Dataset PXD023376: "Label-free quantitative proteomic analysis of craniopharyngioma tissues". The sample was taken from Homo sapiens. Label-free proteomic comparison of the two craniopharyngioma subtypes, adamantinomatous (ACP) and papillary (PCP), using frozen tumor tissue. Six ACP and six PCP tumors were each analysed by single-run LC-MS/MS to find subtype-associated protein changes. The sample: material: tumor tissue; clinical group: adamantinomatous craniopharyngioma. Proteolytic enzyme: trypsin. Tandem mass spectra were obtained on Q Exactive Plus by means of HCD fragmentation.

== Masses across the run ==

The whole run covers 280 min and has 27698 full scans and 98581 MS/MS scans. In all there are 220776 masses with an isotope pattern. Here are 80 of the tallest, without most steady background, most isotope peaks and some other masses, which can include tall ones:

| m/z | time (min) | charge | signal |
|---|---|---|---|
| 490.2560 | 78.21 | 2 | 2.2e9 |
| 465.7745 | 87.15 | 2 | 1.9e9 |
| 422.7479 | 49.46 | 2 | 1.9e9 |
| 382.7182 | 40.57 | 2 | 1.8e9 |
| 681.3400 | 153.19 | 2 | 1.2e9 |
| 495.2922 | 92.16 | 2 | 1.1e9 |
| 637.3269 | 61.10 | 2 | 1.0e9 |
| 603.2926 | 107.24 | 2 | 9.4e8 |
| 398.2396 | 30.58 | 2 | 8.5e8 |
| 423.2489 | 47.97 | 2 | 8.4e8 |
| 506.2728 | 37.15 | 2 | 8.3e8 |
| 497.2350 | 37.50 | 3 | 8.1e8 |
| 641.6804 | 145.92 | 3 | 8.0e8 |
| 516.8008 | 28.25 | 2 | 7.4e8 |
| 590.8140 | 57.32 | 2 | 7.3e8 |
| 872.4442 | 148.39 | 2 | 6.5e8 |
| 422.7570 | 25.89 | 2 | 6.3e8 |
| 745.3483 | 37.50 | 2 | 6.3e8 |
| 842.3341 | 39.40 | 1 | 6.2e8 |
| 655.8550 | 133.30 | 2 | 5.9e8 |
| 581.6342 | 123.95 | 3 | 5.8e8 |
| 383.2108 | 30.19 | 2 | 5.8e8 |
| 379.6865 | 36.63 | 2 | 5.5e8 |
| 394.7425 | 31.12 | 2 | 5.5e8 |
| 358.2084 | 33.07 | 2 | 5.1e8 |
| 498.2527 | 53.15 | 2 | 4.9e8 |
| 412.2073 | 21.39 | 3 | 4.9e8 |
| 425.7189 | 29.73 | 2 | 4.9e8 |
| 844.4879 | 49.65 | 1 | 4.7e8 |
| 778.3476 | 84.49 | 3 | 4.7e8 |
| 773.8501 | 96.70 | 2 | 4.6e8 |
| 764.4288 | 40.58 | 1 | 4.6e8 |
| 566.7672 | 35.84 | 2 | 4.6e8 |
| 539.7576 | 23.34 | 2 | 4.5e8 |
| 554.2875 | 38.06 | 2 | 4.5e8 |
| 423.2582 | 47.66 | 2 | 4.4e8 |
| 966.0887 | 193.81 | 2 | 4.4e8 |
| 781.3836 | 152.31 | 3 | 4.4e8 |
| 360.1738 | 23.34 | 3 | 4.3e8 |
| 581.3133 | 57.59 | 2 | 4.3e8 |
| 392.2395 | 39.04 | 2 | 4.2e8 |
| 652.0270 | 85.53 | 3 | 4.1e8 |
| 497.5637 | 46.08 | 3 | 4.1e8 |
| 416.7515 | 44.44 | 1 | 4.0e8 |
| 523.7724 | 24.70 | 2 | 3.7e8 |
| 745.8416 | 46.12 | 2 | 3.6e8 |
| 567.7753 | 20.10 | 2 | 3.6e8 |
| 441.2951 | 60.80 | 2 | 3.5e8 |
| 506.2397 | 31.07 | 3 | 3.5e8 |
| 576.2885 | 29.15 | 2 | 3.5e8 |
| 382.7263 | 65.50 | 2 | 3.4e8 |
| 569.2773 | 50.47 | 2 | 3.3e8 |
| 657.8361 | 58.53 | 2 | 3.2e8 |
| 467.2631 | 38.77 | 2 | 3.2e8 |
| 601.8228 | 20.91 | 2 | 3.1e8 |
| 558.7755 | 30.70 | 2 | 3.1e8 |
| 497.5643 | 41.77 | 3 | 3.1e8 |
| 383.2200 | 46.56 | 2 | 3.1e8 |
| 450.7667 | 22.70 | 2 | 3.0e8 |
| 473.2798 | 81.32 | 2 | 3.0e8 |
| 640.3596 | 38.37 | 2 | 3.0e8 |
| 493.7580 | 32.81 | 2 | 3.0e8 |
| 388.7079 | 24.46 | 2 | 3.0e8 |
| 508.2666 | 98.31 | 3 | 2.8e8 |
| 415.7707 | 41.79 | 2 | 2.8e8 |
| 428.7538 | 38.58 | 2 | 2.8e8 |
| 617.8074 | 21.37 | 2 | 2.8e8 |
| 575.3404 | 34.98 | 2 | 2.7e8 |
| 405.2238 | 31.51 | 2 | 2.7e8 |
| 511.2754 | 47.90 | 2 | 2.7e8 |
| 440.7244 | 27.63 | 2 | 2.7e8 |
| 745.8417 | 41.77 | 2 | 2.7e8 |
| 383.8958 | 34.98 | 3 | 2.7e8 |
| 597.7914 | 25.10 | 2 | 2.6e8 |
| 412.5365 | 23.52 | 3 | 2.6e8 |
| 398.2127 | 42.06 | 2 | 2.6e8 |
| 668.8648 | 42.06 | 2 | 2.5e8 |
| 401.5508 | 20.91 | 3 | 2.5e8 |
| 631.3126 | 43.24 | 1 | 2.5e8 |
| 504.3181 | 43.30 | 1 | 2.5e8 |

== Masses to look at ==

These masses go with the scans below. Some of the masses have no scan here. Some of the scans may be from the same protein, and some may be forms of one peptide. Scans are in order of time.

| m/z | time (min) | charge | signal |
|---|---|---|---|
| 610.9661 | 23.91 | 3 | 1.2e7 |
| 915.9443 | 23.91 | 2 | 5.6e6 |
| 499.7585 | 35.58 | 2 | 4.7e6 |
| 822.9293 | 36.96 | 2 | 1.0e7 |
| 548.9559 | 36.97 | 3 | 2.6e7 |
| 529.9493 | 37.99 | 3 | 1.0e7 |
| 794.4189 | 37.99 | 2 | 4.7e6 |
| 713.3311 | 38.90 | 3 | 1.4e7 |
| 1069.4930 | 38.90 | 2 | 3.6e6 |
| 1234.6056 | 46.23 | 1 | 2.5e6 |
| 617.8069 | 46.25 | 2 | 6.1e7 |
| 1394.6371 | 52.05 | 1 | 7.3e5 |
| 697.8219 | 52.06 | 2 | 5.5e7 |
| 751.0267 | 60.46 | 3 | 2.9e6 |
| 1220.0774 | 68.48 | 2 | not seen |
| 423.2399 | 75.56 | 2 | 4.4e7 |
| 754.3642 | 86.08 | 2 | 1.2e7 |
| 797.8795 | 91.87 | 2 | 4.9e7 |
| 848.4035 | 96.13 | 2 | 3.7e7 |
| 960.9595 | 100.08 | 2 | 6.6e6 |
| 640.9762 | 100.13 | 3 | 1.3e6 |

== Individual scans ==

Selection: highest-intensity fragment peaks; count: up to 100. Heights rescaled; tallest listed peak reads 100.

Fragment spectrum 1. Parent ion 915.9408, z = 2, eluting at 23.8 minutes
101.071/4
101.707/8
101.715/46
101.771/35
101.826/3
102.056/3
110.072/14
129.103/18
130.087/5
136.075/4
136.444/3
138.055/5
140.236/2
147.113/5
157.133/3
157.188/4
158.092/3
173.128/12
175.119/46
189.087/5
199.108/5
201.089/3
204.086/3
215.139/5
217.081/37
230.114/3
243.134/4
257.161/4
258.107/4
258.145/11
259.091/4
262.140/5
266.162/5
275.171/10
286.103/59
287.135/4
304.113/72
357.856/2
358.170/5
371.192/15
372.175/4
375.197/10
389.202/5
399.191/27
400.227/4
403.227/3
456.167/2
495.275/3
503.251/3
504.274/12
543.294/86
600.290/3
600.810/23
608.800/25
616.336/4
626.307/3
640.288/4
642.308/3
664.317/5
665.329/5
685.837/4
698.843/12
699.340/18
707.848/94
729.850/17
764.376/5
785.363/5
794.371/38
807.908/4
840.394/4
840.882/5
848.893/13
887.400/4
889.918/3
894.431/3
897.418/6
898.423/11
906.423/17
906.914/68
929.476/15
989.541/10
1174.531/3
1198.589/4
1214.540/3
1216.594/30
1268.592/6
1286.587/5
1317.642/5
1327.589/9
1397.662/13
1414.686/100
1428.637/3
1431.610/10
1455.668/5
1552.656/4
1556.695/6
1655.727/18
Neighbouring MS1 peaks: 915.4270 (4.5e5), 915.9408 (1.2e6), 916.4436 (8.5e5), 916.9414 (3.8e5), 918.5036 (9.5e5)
Identified fragments: 147.113 = y1 +K; 275.171 = y2 +Q; 403.227 = y3 +Q; 504.274 = y4 +T; 1216.594 = y10; 608.800 = y10 2+; 1317.642 = y11 +T; 1414.686 = y12 +P; 707.848 = y12 2+; 807.908 = y14 2+ +SI; 217.081 = b2 +SE; 304.113 = b3 +S; 1198.589 = b11; 1327.589 = b12 +E; 664.317 = b12 2+; 1428.637 = b13 +T; 1556.695 = b14 +Q; 129.103 = y1-H2O; 130.087 = y1-NH3; 257.161 = y2-H2O; 258.145 = y2-NH3; 600.290 = y10-NH3 2+; 1397.662 = y12-NH3; 698.843 = y12-H2O 2+; 699.340 = y12-NH3 2+; 286.103 = b3-H2O; 399.191 = b4-H2O; 189.087 = a2; 199.108 = internal-PT; 230.114 = internal-TQ; 259.091 = internal-EE; 358.170 = internal-TQQ; 101.071 = imm(Q); 102.056 = imm(E)
Assignment: SESIPTPSNREETQQK
Est. probability: 99%

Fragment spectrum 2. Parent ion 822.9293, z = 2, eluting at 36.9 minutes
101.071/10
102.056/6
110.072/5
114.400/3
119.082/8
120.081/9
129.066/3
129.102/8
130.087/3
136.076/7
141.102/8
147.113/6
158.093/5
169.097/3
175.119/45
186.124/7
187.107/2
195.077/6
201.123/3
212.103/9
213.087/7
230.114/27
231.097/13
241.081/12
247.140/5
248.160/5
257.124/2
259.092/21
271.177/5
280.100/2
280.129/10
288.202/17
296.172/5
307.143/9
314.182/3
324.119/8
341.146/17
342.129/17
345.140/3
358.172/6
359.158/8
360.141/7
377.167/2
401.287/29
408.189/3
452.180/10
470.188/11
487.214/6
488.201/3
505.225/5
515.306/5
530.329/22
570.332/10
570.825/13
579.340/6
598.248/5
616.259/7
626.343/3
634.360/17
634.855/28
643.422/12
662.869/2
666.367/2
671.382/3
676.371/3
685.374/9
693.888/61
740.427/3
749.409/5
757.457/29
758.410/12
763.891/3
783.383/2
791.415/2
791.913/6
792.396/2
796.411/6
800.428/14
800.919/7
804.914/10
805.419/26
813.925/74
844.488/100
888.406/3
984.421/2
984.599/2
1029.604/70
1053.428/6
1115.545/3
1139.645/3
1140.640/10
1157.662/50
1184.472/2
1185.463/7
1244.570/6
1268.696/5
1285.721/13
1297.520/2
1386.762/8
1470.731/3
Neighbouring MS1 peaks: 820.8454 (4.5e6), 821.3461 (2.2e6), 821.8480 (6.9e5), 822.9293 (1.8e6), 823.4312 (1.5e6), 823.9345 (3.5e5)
Identified fragments: 175.119 = y1 +R; 288.202 = y2 +L; 401.287 = y3 +L; 530.329 = y4 +E; 757.457 = y6 +NL; 844.488 = y7 +S; 1029.604 = y8 +K(cam); 515.306 = y8 2+; 1157.662 = y9 +Q; 579.340 = y9 2+; 1285.721 = y10 +Q; 1386.762 = y11 +T; 693.888 = y11 2+; 758.410 = y12 2+ +E; 259.092 = b2 +EE; 360.141 = b3 +T; 488.201 = b4 +Q; 616.259 = b5 +Q; 888.406 = b7 +K(cam)S; 1244.570 = b10 +NLE; 1470.731 = b12 +LL; 158.093 = y1-NH3; 271.177 = y2-NH3; 740.427 = y6-NH3; 1139.645 = y9-H2O; 1140.640 = y9-NH3; 570.332 = y9-H2O 2+; 570.825 = y9-NH3 2+; 1268.696 = y10-NH3; 634.360 = y10-H2O 2+; 634.855 = y10-NH3 2+; 685.374 = y11-NH3 2+; 749.409 = y12-H2O 2+; 241.081 = b2-H2O; 342.129 = b3-H2O; 470.188 = b4-H2O; 598.248 = b5-H2O; 102.056 = a1; 231.097 = a2; 813.925 = precursor-H2O 2+; 212.103 = internal-TQ-H2O; 230.114 = internal-TQ; 257.124 = internal-QQ; 314.182 = internal-QK(cam); 341.146 = internal-ETQ-H2O; 358.172 = internal-TQQ; 359.158 = internal-ETQ; 487.214 = internal-ETQQ; 101.071 = imm(Q)
Assignment: EETQQK(cam)SNLELLR
Est. probability: 90%

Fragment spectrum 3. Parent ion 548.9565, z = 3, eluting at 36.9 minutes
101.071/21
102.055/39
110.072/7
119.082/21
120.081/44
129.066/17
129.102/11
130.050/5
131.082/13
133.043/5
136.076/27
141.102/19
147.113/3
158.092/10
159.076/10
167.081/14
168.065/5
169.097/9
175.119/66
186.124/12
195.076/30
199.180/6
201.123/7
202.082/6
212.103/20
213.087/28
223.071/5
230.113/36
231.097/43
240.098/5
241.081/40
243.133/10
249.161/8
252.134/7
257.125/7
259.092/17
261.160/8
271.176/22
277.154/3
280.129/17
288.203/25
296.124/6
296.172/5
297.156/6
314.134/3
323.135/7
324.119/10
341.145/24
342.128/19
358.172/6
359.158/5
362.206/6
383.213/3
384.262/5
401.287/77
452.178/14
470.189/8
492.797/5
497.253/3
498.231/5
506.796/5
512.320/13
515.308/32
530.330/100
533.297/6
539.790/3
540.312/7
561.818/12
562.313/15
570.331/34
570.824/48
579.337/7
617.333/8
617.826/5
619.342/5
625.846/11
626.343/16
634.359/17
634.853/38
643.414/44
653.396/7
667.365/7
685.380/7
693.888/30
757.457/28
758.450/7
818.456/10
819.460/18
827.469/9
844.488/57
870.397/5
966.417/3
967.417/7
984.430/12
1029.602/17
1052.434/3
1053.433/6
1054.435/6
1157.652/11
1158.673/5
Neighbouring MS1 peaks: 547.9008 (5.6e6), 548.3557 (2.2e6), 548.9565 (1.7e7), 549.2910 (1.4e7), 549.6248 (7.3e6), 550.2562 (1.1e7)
The same neutral mass as scan 2, at another charge and at about the same time. Recurring here: scan 2's y4, y6, y7, y8, y8 2+, y9, y9 2+ and y11 2+.
Identified fragments: 175.119 = y1 +R; 288.203 = y2 +L; 401.287 = y3 +L; 530.330 = y4 +E; 643.414 = y5 +L; 757.457 = y6 +N; 844.488 = y7 +S; 1029.602 = y8 +K(cam); 515.308 = y8 2+; 1157.652 = y9 +Q; 579.337 = y9 2+; 693.888 = y11 2+ +TQ; 259.092 = b2 +EE; 158.092 = y1-NH3; 271.176 = y2-NH3; 384.262 = y3-NH3; 512.320 = y4-H2O; 827.469 = y7-NH3; 506.796 = y8-NH3 2+; 570.331 = y9-H2O 2+; 570.824 = y9-NH3 2+; 634.359 = y10-H2O 2+; 634.853 = y10-NH3 2+; 685.380 = y11-NH3 2+; 241.081 = b2-H2O; 342.128 = b3-H2O; 470.189 = b4-H2O; 870.397 = b7-H2O; 984.430 = b8-H2O; 102.055 = a1; 231.097 = a2; 202.082 = internal-SN; 212.103 = internal-TQ-H2O; 230.113 = internal-TQ; 243.133 = internal-LE; 257.125 = internal-QQ; 341.145 = internal-ETQ-H2O; 358.172 = internal-TQQ; 359.158 = internal-ETQ; 101.071 = imm(Q)
Assignment: EETQQK(cam)SNLELLR
Est. probability: 90%

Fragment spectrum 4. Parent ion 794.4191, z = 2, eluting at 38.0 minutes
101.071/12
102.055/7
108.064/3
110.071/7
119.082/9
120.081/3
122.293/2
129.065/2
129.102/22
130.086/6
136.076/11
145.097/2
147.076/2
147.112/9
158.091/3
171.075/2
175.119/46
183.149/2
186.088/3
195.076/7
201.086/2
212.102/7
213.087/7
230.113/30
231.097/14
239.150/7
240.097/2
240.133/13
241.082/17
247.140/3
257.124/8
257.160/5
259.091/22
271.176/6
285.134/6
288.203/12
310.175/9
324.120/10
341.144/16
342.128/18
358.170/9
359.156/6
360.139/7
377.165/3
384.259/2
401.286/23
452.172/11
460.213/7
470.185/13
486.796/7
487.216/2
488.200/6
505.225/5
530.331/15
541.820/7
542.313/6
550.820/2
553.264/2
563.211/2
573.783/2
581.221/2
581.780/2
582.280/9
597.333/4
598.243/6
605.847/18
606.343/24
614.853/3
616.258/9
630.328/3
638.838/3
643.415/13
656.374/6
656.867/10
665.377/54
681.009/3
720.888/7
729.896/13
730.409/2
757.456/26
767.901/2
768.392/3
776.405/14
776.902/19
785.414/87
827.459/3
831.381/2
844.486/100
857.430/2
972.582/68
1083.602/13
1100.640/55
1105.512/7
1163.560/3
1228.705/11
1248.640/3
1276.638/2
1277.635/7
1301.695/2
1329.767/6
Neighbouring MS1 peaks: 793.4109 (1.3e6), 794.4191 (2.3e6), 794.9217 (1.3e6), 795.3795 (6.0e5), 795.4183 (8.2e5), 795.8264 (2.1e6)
Compared with scan 2, the neutral mass is about 57.02 Da lighter. The peaks in common include that scan's b4, b5, y1, y2, y3, y4, y6 and y7. Shifted by that mass, divided by the ion's charge: that scan's b7 to 831.381, y8 to 972.582, y8 2+ to 486.796, y9 to 1100.640, y9 2+ to 550.820.
Identified fragments: 175.119 = y1 +R; 288.203 = y2 +L; 401.286 = y3 +L; 530.331 = y4 +E; 643.415 = y5 +L; 757.456 = y6 +N; 844.486 = y7 +S; 972.582 = y8 +K; 486.796 = y8 2+; 1100.640 = y9 +Q; 550.820 = y9 2+; 1228.705 = y10 +Q; 614.853 = y10 2+; 1329.767 = y11 +T; 665.377 = y11 2+; 729.896 = y12 2+ +E; 259.091 = b2 +EE; 360.139 = b3 +T; 488.200 = b4 +Q; 616.258 = b5 +Q; 831.381 = b7 +KS; 158.091 = y1-NH3; 271.176 = y2-NH3; 384.259 = y3-NH3; 827.459 = y7-NH3; 1083.602 = y9-NH3; 541.820 = y9-H2O 2+; 542.313 = y9-NH3 2+; 605.847 = y10-H2O 2+; 606.343 = y10-NH3 2+; 656.374 = y11-H2O 2+; 656.867 = y11-NH3 2+; 720.888 = y12-H2O 2+; 241.082 = b2-H2O; 342.128 = b3-H2O; 470.185 = b4-H2O; 598.243 = b5-H2O; 102.055 = a1; 231.097 = a2; 785.414 = precursor-H2O 2+; 212.102 = internal-TQ-H2O; 230.113 = internal-TQ; 257.124 = internal-QQ; 257.160 = internal-QK; 341.144 = internal-ETQ-H2O; 358.170 = internal-TQQ; 359.156 = internal-ETQ; 487.216 = internal-ETQQ; 101.071 = imm(Q)
Assignment: EETQQKSNLELLR
Est. probability: 99%

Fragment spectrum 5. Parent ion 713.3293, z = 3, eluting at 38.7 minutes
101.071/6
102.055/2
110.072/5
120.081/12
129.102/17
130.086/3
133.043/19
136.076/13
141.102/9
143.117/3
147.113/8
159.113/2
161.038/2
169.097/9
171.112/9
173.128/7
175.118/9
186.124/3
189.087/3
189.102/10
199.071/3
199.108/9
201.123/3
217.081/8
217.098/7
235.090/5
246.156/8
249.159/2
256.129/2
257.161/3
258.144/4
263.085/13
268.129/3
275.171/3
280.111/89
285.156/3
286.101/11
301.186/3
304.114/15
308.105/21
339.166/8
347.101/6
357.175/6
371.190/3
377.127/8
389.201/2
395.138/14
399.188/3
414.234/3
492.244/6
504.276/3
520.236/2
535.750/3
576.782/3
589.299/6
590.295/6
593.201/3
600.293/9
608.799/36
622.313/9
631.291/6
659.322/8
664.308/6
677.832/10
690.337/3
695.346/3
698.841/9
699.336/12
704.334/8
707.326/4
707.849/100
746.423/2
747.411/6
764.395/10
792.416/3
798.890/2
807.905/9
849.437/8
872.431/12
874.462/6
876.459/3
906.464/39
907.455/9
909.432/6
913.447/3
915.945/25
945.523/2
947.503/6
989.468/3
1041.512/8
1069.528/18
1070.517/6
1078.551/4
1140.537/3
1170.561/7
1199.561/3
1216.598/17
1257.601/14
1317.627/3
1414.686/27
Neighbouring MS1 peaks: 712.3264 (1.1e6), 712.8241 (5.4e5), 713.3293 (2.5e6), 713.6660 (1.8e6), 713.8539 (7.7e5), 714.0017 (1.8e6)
Compared with scan 1, the neutral mass is about 307.10 Da heavier. Shared peaks include that scan's y2, y4, y10, y10 2+, y11, y12, y12 2+ and y14 2+.
Identified fragments: 147.113 = y1 +K; 275.171 = y2 +Q; 504.276 = y4 +TQ; 1216.598 = y10; 608.799 = y10 2+; 1317.627 = y11 +T; 659.322 = y11 2+; 1414.686 = y12 +P; 707.849 = y12 2+; 764.395 = y13 2+ +I; 807.905 = y14 2+ +S; 872.431 = y15 2+ +E; 915.945 = y16 2+ +S; 989.468 = y17 2+ +F; 308.105 = b2 +C(cam)F; 395.138 = b3 +S; 129.102 = y1-H2O; 130.086 = y1-NH3; 257.161 = y2-H2O; 258.144 = y2-NH3; 1199.561 = y10-NH3; 600.293 = y10-NH3 2+; 698.841 = y12-H2O 2+; 699.336 = y12-NH3 2+; 798.890 = y14-H2O 2+; 377.127 = b3-H2O; 593.201 = b5-H2O; 133.043 = a1; 280.111 = a2; 707.326 = precursor-H2O 3+; 171.112 = internal-PT-CO; 173.128 = internal-SI-CO; 189.087 = internal-SE-CO; 199.071 = internal-SE-H2O; 199.108 = internal-PT; 201.123 = internal-SI; 217.081 = internal-SE; 286.101 = internal-SES-H2O; 304.114 = internal-SES; 101.071 = imm(Q); 102.055 = imm(E); 120.081 = imm(F)
Assignment: C(cam)FSESIPTPSNREETQQK
Est. probability: 99%

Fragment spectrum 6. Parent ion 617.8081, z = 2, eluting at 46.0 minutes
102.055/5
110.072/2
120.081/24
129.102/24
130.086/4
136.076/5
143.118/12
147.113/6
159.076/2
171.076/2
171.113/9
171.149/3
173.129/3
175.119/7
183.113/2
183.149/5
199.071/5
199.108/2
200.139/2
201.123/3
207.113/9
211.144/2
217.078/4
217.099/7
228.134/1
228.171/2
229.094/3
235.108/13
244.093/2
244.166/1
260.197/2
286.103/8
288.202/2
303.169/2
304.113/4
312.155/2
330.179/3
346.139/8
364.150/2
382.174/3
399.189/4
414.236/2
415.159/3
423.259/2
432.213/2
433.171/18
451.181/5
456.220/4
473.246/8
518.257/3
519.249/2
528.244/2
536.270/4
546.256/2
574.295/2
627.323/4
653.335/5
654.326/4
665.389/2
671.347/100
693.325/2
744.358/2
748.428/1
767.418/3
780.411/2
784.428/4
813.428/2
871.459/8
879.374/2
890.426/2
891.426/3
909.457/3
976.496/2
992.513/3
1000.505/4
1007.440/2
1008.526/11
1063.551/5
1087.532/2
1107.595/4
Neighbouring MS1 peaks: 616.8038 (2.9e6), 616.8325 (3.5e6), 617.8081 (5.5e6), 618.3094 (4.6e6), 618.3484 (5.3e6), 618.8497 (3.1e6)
Identified fragments: 175.119 = y1 +R; 473.246 = y4 +PSN; 574.295 = y5 +T; 671.347 = y6 +P; 784.428 = y7 +I; 871.459 = y8 +S; 1000.505 = y9 +E; 1087.532 = y10 +S; 235.108 = b2 +FS; 364.150 = b3 +E; 451.181 = b4 +S; 456.220 = y4-NH3; 653.335 = y6-H2O; 654.326 = y6-NH3; 217.099 = b2-H2O; 346.139 = b3-H2O; 433.171 = b4-H2O; 546.256 = b5-H2O; 744.358 = b7-H2O; 207.113 = a2; 171.113 = internal-PT-CO; 173.129 = internal-SI-CO; 183.113 = internal-SI-H2O; 183.149 = internal-IP-CO; 199.108 = internal-PT; 201.123 = internal-SI; 211.144 = internal-IP; 286.103 = internal-SES-H2O; 304.113 = internal-SES; 102.055 = imm(E); 120.081 = imm(F)
Assignment: FSESIPTPSNR
Est. probability: 99%

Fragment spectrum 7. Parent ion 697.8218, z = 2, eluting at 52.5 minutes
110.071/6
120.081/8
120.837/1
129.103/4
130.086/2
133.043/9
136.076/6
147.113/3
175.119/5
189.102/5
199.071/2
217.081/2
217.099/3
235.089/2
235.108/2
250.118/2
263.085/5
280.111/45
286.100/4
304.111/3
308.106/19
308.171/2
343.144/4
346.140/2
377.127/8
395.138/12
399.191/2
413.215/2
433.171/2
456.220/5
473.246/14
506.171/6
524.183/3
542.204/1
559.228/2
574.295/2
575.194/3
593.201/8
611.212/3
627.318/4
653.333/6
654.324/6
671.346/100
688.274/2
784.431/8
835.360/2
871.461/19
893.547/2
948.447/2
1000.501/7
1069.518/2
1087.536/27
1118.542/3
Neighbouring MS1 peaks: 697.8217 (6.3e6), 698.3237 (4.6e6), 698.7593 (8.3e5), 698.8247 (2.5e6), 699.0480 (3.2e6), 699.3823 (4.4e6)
Compared with scan 6, this peptide measures about 160.03 Da heavier. Recurring here: that scan's y1, y4, y5, y6, y7, y8, y9 and y10. Moved by the same mass: scan 6's b2 to 395.138 (b3 here), b3 to 524.183 (b4 here), b4 to 611.212 (b5 here).
Identified fragments: 175.119 = y1 +R; 473.246 = y4 +PSN; 574.295 = y5 +T; 671.346 = y6 +P; 784.431 = y7 +I; 871.461 = y8 +S; 1000.501 = y9 +E; 1087.536 = y10 +S; 308.106 = b2 +C(cam)F; 395.138 = b3 +S; 524.183 = b4 +E; 611.212 = b5 +S; 456.220 = y4-NH3; 653.333 = y6-H2O; 654.324 = y6-NH3; 1069.518 = y10-H2O; 377.127 = b3-H2O; 506.171 = b4-H2O; 593.201 = b5-H2O; 133.043 = a1; 280.111 = a2; 199.071 = internal-SE-H2O; 217.081 = internal-SE; 217.099 = internal-FS-H2O; 235.108 = internal-FS; 304.111 = internal-SES; 120.081 = imm(F)
Assignment: C(cam)FSESIPTPSNR
Est. probability: 99%

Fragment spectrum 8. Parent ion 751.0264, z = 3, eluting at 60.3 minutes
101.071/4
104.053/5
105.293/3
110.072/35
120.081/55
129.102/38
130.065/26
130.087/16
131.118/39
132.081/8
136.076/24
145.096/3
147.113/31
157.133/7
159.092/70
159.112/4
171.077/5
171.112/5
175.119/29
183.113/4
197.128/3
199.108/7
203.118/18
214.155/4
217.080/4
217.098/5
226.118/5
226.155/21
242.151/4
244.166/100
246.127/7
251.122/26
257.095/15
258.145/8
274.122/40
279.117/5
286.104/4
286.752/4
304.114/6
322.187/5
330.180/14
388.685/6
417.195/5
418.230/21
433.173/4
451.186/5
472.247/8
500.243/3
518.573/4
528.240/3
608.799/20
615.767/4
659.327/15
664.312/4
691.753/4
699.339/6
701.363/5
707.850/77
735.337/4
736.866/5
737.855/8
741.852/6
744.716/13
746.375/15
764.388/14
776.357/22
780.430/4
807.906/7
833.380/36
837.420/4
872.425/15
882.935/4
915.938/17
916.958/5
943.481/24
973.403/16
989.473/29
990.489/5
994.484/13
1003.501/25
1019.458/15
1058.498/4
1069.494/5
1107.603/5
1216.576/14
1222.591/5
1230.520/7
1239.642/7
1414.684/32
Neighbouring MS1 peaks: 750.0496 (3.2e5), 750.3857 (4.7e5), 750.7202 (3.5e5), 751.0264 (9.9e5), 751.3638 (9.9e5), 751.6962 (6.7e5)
Relative to scan 5, this peptide measures about 113.09 Da heavier. Shared peaks include scan 5's y11 2+, y12, y12 2+, y13 2+, y14 2+, y15 2+, y16 2+ and y17 2+.
Identified fragments: 147.113 = y1 +K; 1216.576 = y10; 608.799 = y10 2+; 659.327 = y11 2+ +T; 1414.684 = y12 +P; 707.850 = y12 2+; 764.388 = y13 2+ +I; 807.906 = y14 2+ +S; 872.425 = y15 2+ +E; 915.938 = y16 2+ +S; 989.473 = y17 2+ +F; 1069.494 = y18 2+ +C(cam); 274.122 = b2 +LC(cam); 129.102 = y1-H2O; 130.087 = y1-NH3; 258.145 = y2-NH3; 699.339 = y12-NH3 2+; 246.127 = a2; 286.104 = internal-SES-H2O; 304.114 = internal-SES; 417.195 = internal-SESI; 101.071 = imm(Q); 120.081 = imm(F)
Assignment: LC(cam)FSESIPTPSNREETQQK
Est. probability: 99%

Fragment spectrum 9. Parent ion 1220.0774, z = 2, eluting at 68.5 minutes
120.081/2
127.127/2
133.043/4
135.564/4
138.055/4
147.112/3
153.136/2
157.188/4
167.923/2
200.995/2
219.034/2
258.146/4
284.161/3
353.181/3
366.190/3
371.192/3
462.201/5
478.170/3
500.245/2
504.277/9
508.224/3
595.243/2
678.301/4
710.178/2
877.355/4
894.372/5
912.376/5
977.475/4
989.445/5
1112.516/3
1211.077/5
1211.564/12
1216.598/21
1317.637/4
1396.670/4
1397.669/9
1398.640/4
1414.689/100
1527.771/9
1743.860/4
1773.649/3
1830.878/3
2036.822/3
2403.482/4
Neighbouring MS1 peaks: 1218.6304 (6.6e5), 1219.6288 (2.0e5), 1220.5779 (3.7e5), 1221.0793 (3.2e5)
Compared with scan 8, the neutral mass is about 188.08 Da heavier. Shared peaks include scan 8's y1, y10 and y12. Shifted by that mass: that scan's b2 to 462.201 (b4 here).
Identified fragments: 147.112 = y1 +K; 504.277 = y4 +TQQ; 1216.598 = y10; 1317.637 = y11 +T; 1414.689 = y12 +P; 1527.771 = y13 +I; 1743.860 = y15 +ES; 1830.878 = y16 +S; 462.201 = b4; 912.376 = b8; 258.146 = y2-NH3; 1396.670 = y12-H2O; 1397.669 = y12-NH3; 284.161 = b3-H2O; 894.372 = b8-H2O; 1211.077 = precursor-H2O 2+; 1211.564 = precursor-NH3 2+; 508.224 = internal-SLC(cam)F; 120.081 = imm(F); 133.043 = imm(C(cam))
Assignment: TSLC(cam)FSESIPTPSNREETQQK
Est. probability: 90%

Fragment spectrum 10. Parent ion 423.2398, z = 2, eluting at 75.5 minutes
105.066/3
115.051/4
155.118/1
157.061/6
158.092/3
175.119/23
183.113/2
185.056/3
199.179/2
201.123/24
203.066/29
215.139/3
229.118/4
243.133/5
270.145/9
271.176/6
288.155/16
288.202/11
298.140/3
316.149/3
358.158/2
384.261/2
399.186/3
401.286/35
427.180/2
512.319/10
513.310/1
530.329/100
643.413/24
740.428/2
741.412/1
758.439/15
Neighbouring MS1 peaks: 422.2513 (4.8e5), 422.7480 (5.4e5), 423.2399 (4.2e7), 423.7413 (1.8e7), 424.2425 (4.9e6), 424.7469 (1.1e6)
Relative to scan 4, the neutral mass is about 742.36 Da lighter. Shared peaks include scan 4's y1, y2, y3, y4 and y5.
Identified fragments: 175.119 = y1 +R; 288.202 = y2 +L; 401.286 = y3 +L; 530.329 = y4 +E; 643.413 = y5 +L; 758.439 = y6 +N(deam); 203.066 = b2 +SN(deam); 316.149 = b3 +L; 158.092 = y1-NH3; 271.176 = y2-NH3; 384.261 = y3-NH3; 512.319 = y4-H2O; 740.428 = y6-H2O; 741.412 = y6-NH3; 185.056 = b2-H2O; 298.140 = b3-H2O; 427.180 = b4-H2O; 288.155 = a3; 201.123 = internal-N(deam)L-CO; 215.139 = internal-LE-CO; 229.118 = internal-N(deam)L; 243.133 = internal-LE; 358.158 = internal-N(deam)LE
Assignment: SN(deam)LELLR
Est. probability: 99%

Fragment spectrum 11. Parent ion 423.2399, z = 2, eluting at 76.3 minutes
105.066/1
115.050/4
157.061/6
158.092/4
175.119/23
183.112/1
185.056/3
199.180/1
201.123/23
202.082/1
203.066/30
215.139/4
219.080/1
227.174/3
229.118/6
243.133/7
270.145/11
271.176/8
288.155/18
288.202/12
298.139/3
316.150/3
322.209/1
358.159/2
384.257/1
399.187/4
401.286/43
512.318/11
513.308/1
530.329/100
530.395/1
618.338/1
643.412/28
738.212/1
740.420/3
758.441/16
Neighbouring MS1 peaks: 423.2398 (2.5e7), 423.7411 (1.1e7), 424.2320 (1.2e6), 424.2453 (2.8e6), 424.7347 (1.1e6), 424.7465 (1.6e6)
The same precursor as scan 10. Recurring here: scan 10's b2, b3, y1, y2, y3, y4, y5 and y6.
Identified fragments: 175.119 = y1 +R; 288.202 = y2 +L; 401.286 = y3 +L; 530.329 = y4 +E; 643.412 = y5 +L; 322.209 = y5 2+; 758.441 = y6 +N(deam); 203.066 = b2 +SN(deam); 316.150 = b3 +L; 158.092 = y1-NH3; 271.176 = y2-NH3; 384.257 = y3-NH3; 512.318 = y4-H2O; 513.308 = y4-NH3; 740.420 = y6-H2O; 185.056 = b2-H2O; 298.139 = b3-H2O; 288.155 = a3; 199.180 = internal-LL-CO; 201.123 = internal-N(deam)L-CO; 215.139 = internal-LE-CO; 227.174 = internal-LL; 229.118 = internal-N(deam)L; 243.133 = internal-LE; 358.159 = internal-N(deam)LE
Assignment: SN(deam)LELLR
Est. probability: 99%

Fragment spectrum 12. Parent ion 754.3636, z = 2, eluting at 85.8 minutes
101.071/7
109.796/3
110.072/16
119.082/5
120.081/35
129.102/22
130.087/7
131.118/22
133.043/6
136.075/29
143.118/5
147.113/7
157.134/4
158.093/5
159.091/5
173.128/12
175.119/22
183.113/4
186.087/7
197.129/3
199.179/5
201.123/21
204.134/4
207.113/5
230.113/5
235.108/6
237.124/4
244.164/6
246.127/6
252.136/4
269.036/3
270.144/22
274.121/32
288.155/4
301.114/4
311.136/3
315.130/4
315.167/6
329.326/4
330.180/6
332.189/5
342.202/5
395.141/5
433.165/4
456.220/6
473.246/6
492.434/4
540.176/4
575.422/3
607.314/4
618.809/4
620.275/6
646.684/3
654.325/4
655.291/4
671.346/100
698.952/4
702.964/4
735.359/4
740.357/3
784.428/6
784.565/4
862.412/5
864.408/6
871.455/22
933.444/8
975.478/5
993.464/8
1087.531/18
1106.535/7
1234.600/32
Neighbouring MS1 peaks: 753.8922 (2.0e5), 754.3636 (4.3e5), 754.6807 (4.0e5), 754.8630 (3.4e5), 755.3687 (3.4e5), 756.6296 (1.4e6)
Compared with scan 7, the neutral mass is about 113.08 Da heavier. The peaks in common include scan 7's y1, y4, y6, y7, y8 and y10.
Identified fragments: 175.119 = y1 +R; 473.246 = y4 +PSN; 671.346 = y6 +PT; 784.428 = y7 +I; 871.455 = y8 +S; 1087.531 = y10 +SE; 1234.600 = y11 +F; 274.121 = b2 +LC(cam); 158.093 = y1-NH3; 456.220 = y4-NH3; 654.325 = y6-NH3; 246.127 = a2; 173.128 = internal-SI-CO; 183.113 = internal-SI-H2O; 201.123 = internal-SI; 207.113 = internal-FS-CO; 235.108 = internal-FS; 120.081 = imm(F); 133.043 = imm(C(cam))
Assignment: LC(cam)FSESIPTPSNR
Est. probability: 99%

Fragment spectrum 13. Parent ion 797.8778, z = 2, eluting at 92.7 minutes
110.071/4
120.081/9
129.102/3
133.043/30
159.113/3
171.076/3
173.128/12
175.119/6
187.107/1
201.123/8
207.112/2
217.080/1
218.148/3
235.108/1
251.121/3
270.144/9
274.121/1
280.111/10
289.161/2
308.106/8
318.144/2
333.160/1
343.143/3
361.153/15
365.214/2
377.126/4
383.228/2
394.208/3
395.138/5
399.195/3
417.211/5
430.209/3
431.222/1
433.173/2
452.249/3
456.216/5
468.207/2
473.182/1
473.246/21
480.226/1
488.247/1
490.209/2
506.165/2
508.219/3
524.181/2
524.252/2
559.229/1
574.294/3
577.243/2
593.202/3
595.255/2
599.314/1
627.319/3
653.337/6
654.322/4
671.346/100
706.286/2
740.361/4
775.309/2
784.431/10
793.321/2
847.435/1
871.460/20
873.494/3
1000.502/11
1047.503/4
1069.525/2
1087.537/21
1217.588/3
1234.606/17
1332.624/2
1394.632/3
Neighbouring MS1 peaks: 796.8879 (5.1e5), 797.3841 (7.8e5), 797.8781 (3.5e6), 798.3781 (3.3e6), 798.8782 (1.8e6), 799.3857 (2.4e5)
Against scan 12, the neutral mass is about 87.03 Da heavier. Shared peaks include scan 12's y1, y4, y6, y7, y8, y10 and y11. Moved by the same mass: that scan's b2 to 361.153 (b3 here).
Identified fragments: 175.119 = y1 +R; 289.161 = y2 +N; 473.246 = y4 +PS; 574.294 = y5 +T; 671.346 = y6 +P; 784.431 = y7 +I; 871.460 = y8 +S; 1000.502 = y9 +E; 1087.537 = y10 +S; 1234.606 = y11 +F; 1394.632 = y12 +C(cam); 201.123 = b2 +SL; 361.153 = b3 +C(cam); 508.219 = b4 +F; 595.255 = b5 +S; 456.216 = y4-NH3; 653.337 = y6-H2O; 654.322 = y6-NH3; 1069.525 = y10-H2O; 1217.588 = y11-NH3; 343.143 = b3-H2O; 490.209 = b4-H2O; 577.243 = b5-H2O; 706.286 = b6-H2O; 793.321 = b7-H2O; 173.128 = a2; 333.160 = a3; 480.226 = a4; 207.112 = internal-FS-CO; 217.080 = internal-SE; 235.108 = internal-FS; 274.121 = internal-LC(cam); 280.111 = internal-C(cam)F-CO; 308.106 = internal-C(cam)F; 377.126 = internal-C(cam)FS-H2O; 395.138 = internal-C(cam)FS; 524.181 = internal-C(cam)FSE; 120.081 = imm(F); 133.043 = imm(C(cam))
Assignment: SLC(cam)FSESIPTPSNR
Est. probability: 99%

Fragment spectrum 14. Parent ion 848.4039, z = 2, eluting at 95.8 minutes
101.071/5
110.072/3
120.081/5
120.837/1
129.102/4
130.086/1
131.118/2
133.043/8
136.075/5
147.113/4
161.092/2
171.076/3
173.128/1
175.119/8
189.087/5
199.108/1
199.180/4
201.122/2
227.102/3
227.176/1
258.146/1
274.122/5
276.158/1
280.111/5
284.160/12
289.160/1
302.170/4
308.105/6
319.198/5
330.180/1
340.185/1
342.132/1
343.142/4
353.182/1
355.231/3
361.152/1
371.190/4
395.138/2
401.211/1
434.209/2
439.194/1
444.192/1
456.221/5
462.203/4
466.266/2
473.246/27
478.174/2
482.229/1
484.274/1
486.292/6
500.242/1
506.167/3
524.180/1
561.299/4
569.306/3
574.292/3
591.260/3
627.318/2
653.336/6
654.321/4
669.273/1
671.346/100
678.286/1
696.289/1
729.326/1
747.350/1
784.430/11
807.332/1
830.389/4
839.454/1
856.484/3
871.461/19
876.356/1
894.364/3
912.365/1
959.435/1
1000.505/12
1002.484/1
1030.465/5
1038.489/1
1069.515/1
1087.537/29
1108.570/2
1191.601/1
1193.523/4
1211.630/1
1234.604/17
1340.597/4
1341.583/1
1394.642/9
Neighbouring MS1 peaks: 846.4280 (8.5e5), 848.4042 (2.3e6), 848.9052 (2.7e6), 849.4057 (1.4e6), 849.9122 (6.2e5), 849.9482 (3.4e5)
Compared with scan 13, the neutral mass is about 101.05 Da heavier. Shared peaks include that scan's y5, y6, y7, y8, y9, y10, y11 and y12. Shifted by that mass: that scan's b2 to 302.170 (b3 here), b3 to 462.203 (b4 here).
Identified fragments: 175.119 = y1 +R; 289.160 = y2 +N; 473.246 = y4 +PS; 574.292 = y5 +T; 671.346 = y6 +P; 784.430 = y7 +I; 871.461 = y8 +S; 1000.505 = y9 +E; 1087.537 = y10 +S; 1234.604 = y11 +F; 1394.642 = y12 +C(cam); 189.087 = b2 +TS; 302.170 = b3 +L; 462.203 = b4 +C(cam); 456.221 = y4-NH3; 653.336 = y6-H2O; 654.321 = y6-NH3; 1069.515 = y10-H2O; 171.076 = b2-H2O; 284.160 = b3-H2O; 444.192 = b4-H2O; 591.260 = b5-H2O; 678.286 = b6-H2O; 807.332 = b7-H2O; 894.364 = b8-H2O; 161.092 = a2; 434.209 = a4; 173.128 = internal-SL-CO; 199.108 = internal-PT; 201.122 = internal-SL; 274.122 = internal-LC(cam); 280.111 = internal-C(cam)F-CO; 308.105 = internal-C(cam)F; 343.142 = internal-SLC(cam)-H2O; 361.152 = internal-SLC(cam); 395.138 = internal-C(cam)FS; 524.180 = internal-C(cam)FSE; 120.081 = imm(F); 133.043 = imm(C(cam))
Assignment: TSLC(cam)FSESIPTPSNR
Est. probability: 99%

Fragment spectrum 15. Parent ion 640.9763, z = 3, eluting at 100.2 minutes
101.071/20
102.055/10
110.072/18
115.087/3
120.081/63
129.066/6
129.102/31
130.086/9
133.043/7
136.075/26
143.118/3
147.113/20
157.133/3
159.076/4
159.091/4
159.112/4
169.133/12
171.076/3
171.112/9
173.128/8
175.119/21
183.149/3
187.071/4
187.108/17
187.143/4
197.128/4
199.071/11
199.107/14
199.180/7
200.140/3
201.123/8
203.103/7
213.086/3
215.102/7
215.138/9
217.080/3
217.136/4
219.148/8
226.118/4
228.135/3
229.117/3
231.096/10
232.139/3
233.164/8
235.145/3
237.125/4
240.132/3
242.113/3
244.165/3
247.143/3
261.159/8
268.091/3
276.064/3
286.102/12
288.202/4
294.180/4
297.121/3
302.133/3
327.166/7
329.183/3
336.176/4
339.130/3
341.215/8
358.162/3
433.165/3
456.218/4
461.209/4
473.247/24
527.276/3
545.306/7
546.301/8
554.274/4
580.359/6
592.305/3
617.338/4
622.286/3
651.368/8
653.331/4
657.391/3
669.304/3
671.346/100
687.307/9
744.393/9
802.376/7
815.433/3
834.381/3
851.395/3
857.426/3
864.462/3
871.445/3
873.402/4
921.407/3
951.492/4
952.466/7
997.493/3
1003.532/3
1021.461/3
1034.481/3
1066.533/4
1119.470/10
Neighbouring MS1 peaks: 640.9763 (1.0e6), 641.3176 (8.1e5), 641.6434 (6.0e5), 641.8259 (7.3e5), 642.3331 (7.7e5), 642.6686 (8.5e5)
Compared with scan 14, this peptide measures about 225.11 Da heavier. Shared peaks include scan 14's y1, y4 and y6. Moved by the same mass: scan 14's b3 to 527.276 (b5 here), b4 to 687.307 (b6 here).
Identified fragments: 175.119 = y1 +R; 473.247 = y4 +PSN; 237.125 = y4 2+; 671.346 = y6 +PT; 336.176 = y6 2+; 226.118 = b2 +PQ; 327.166 = b3 +T; 527.276 = b5 +SL; 687.307 = b6 +C(cam); 834.381 = b7 +F; 921.407 = b8 +S; 456.218 = y4-NH3; 653.331 = y6-H2O; 669.304 = b6-H2O; 1119.470 = b10-H2O; 101.071 = imm(Q); 102.055 = imm(E); 120.081 = imm(F); 133.043 = imm(C(cam))
Assignment: PQTSLC(cam)FSESIPTPSNR
Est. probability: 99%

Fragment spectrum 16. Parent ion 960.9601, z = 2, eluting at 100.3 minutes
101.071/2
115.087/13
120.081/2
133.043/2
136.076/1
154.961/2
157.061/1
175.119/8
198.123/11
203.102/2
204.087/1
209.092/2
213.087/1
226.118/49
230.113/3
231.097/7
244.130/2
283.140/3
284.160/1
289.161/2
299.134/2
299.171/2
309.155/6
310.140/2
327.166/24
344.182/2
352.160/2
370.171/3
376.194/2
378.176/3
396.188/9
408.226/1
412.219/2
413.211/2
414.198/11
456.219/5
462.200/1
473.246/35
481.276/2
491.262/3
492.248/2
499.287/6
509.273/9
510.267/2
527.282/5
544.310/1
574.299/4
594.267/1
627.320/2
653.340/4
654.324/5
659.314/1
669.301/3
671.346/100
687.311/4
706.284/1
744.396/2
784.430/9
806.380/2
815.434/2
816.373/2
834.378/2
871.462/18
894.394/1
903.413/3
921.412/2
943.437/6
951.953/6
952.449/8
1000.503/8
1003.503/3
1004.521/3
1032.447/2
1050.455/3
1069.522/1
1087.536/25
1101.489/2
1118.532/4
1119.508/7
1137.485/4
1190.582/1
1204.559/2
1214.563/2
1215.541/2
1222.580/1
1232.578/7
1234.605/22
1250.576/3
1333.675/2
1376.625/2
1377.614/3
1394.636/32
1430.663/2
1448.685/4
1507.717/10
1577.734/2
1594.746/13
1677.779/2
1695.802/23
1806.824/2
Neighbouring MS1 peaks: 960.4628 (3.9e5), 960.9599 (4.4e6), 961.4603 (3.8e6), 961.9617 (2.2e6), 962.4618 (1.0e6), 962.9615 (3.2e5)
Same neutral mass as scan 15, in a different charge state and at about the same time. The peaks in common include that scan's b3, b5, b6, b7, b8, y1, y4 and y6.
Identified fragments: 175.119 = y1 +R; 289.161 = y2 +N; 376.194 = y3 +S; 473.246 = y4 +P; 574.299 = y5 +T; 671.346 = y6 +P; 784.430 = y7 +I; 871.462 = y8 +S; 1000.503 = y9 +E; 1087.536 = y10 +S; 1234.605 = y11 +F; 1394.636 = y12 +C(cam); 1507.717 = y13 +L; 1594.746 = y14 +S; 1695.802 = y15 +T; 226.118 = b2 +PQ; 327.166 = b3 +T; 414.198 = b4 +S; 527.282 = b5 +L; 687.311 = b6 +C(cam); 834.378 = b7 +F; 921.412 = b8 +S; 1050.455 = b9 +E; 1137.485 = b10 +S; 1250.576 = b11 +I; 456.219 = y4-NH3; 653.340 = y6-H2O; 654.324 = y6-NH3; 492.248 = y9-NH3 2+; 1069.522 = y10-H2O; 1376.625 = y12-H2O; 1377.614 = y12-NH3; 1577.734 = y14-NH3; 1677.779 = y15-H2O; 1806.824 = y16-NH3; 209.092 = b2-NH3; 309.155 = b3-H2O; 310.140 = b3-NH3; 396.188 = b4-H2O; 509.273 = b5-H2O; 669.301 = b6-H2O; 816.373 = b7-H2O; 1032.447 = b9-H2O; 1430.663 = b13-H2O; 198.123 = a2; 299.171 = a3; 499.287 = a5; 659.314 = a6; 1222.580 = a11; 951.953 = precursor-H2O 2+; 952.449 = precursor-NH3 2+; 230.113 = internal-QT; 299.134 = internal-PSN; 462.200 = internal-TSLC(cam); 101.071 = imm(Q); 120.081 = imm(F); 133.043 = imm(C(cam))
Assignment: PQTSLC(cam)FSESIPTPSNR
Est. probability: 99%

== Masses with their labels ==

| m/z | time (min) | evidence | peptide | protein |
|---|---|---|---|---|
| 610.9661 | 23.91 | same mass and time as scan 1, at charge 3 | SESIPTPSNREETQQK | GH1 |
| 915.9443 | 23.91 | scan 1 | SESIPTPSNREETQQK | GH1 |
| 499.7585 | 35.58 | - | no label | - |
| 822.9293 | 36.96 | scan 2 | EETQQK(cam)SNLELLR | GH1 (or a close relative) |
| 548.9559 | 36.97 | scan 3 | EETQQK(cam)SNLELLR | GH1 (or a close relative) |
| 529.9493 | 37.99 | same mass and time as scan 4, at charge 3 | EETQQKSNLELLR | GH1 (or a close relative) |
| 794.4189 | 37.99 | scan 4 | EETQQKSNLELLR | GH1 (or a close relative) |
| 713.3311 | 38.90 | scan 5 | C(cam)FSESIPTPSNREETQQK | GH1 |
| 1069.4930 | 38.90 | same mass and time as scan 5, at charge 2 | C(cam)FSESIPTPSNREETQQK | GH1 |
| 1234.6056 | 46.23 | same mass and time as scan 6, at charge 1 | FSESIPTPSNR | GH1 (or a close relative) |
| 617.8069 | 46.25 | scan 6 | FSESIPTPSNR | GH1 (or a close relative) |
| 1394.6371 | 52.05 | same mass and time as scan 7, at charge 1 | C(cam)FSESIPTPSNR | GH1 (or a close relative) |
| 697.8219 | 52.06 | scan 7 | C(cam)FSESIPTPSNR | GH1 (or a close relative) |
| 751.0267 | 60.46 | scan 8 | LC(cam)FSESIPTPSNREETQQK | GH1 |
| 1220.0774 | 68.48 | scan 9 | TSLC(cam)FSESIPTPSNREETQQK | GH1 |
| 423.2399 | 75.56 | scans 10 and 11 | SN(deam)LELLR | GH1 (or a close relative) |
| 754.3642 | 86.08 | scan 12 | LC(cam)FSESIPTPSNR | GH1 (or a close relative) |
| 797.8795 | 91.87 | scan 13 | SLC(cam)FSESIPTPSNR | GH1 (or a close relative) |
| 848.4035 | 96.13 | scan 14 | TSLC(cam)FSESIPTPSNR | GH1 (or a close relative) |
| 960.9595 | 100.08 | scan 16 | PQTSLC(cam)FSESIPTPSNR | GH1 (or a close relative) |
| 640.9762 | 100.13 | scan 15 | PQTSLC(cam)FSESIPTPSNR | GH1 (or a close relative) |

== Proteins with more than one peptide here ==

- Scans 1, 2, 3, 4, 5, 6, 7, 8, 9, 10, 11, 12, 13, 14, 15 and 16: 12 peptides of Somatotropin (GH1, P01241). These scans cover residues 74-103 of its 217 residues. 8 of the peptides could also come from a close relative.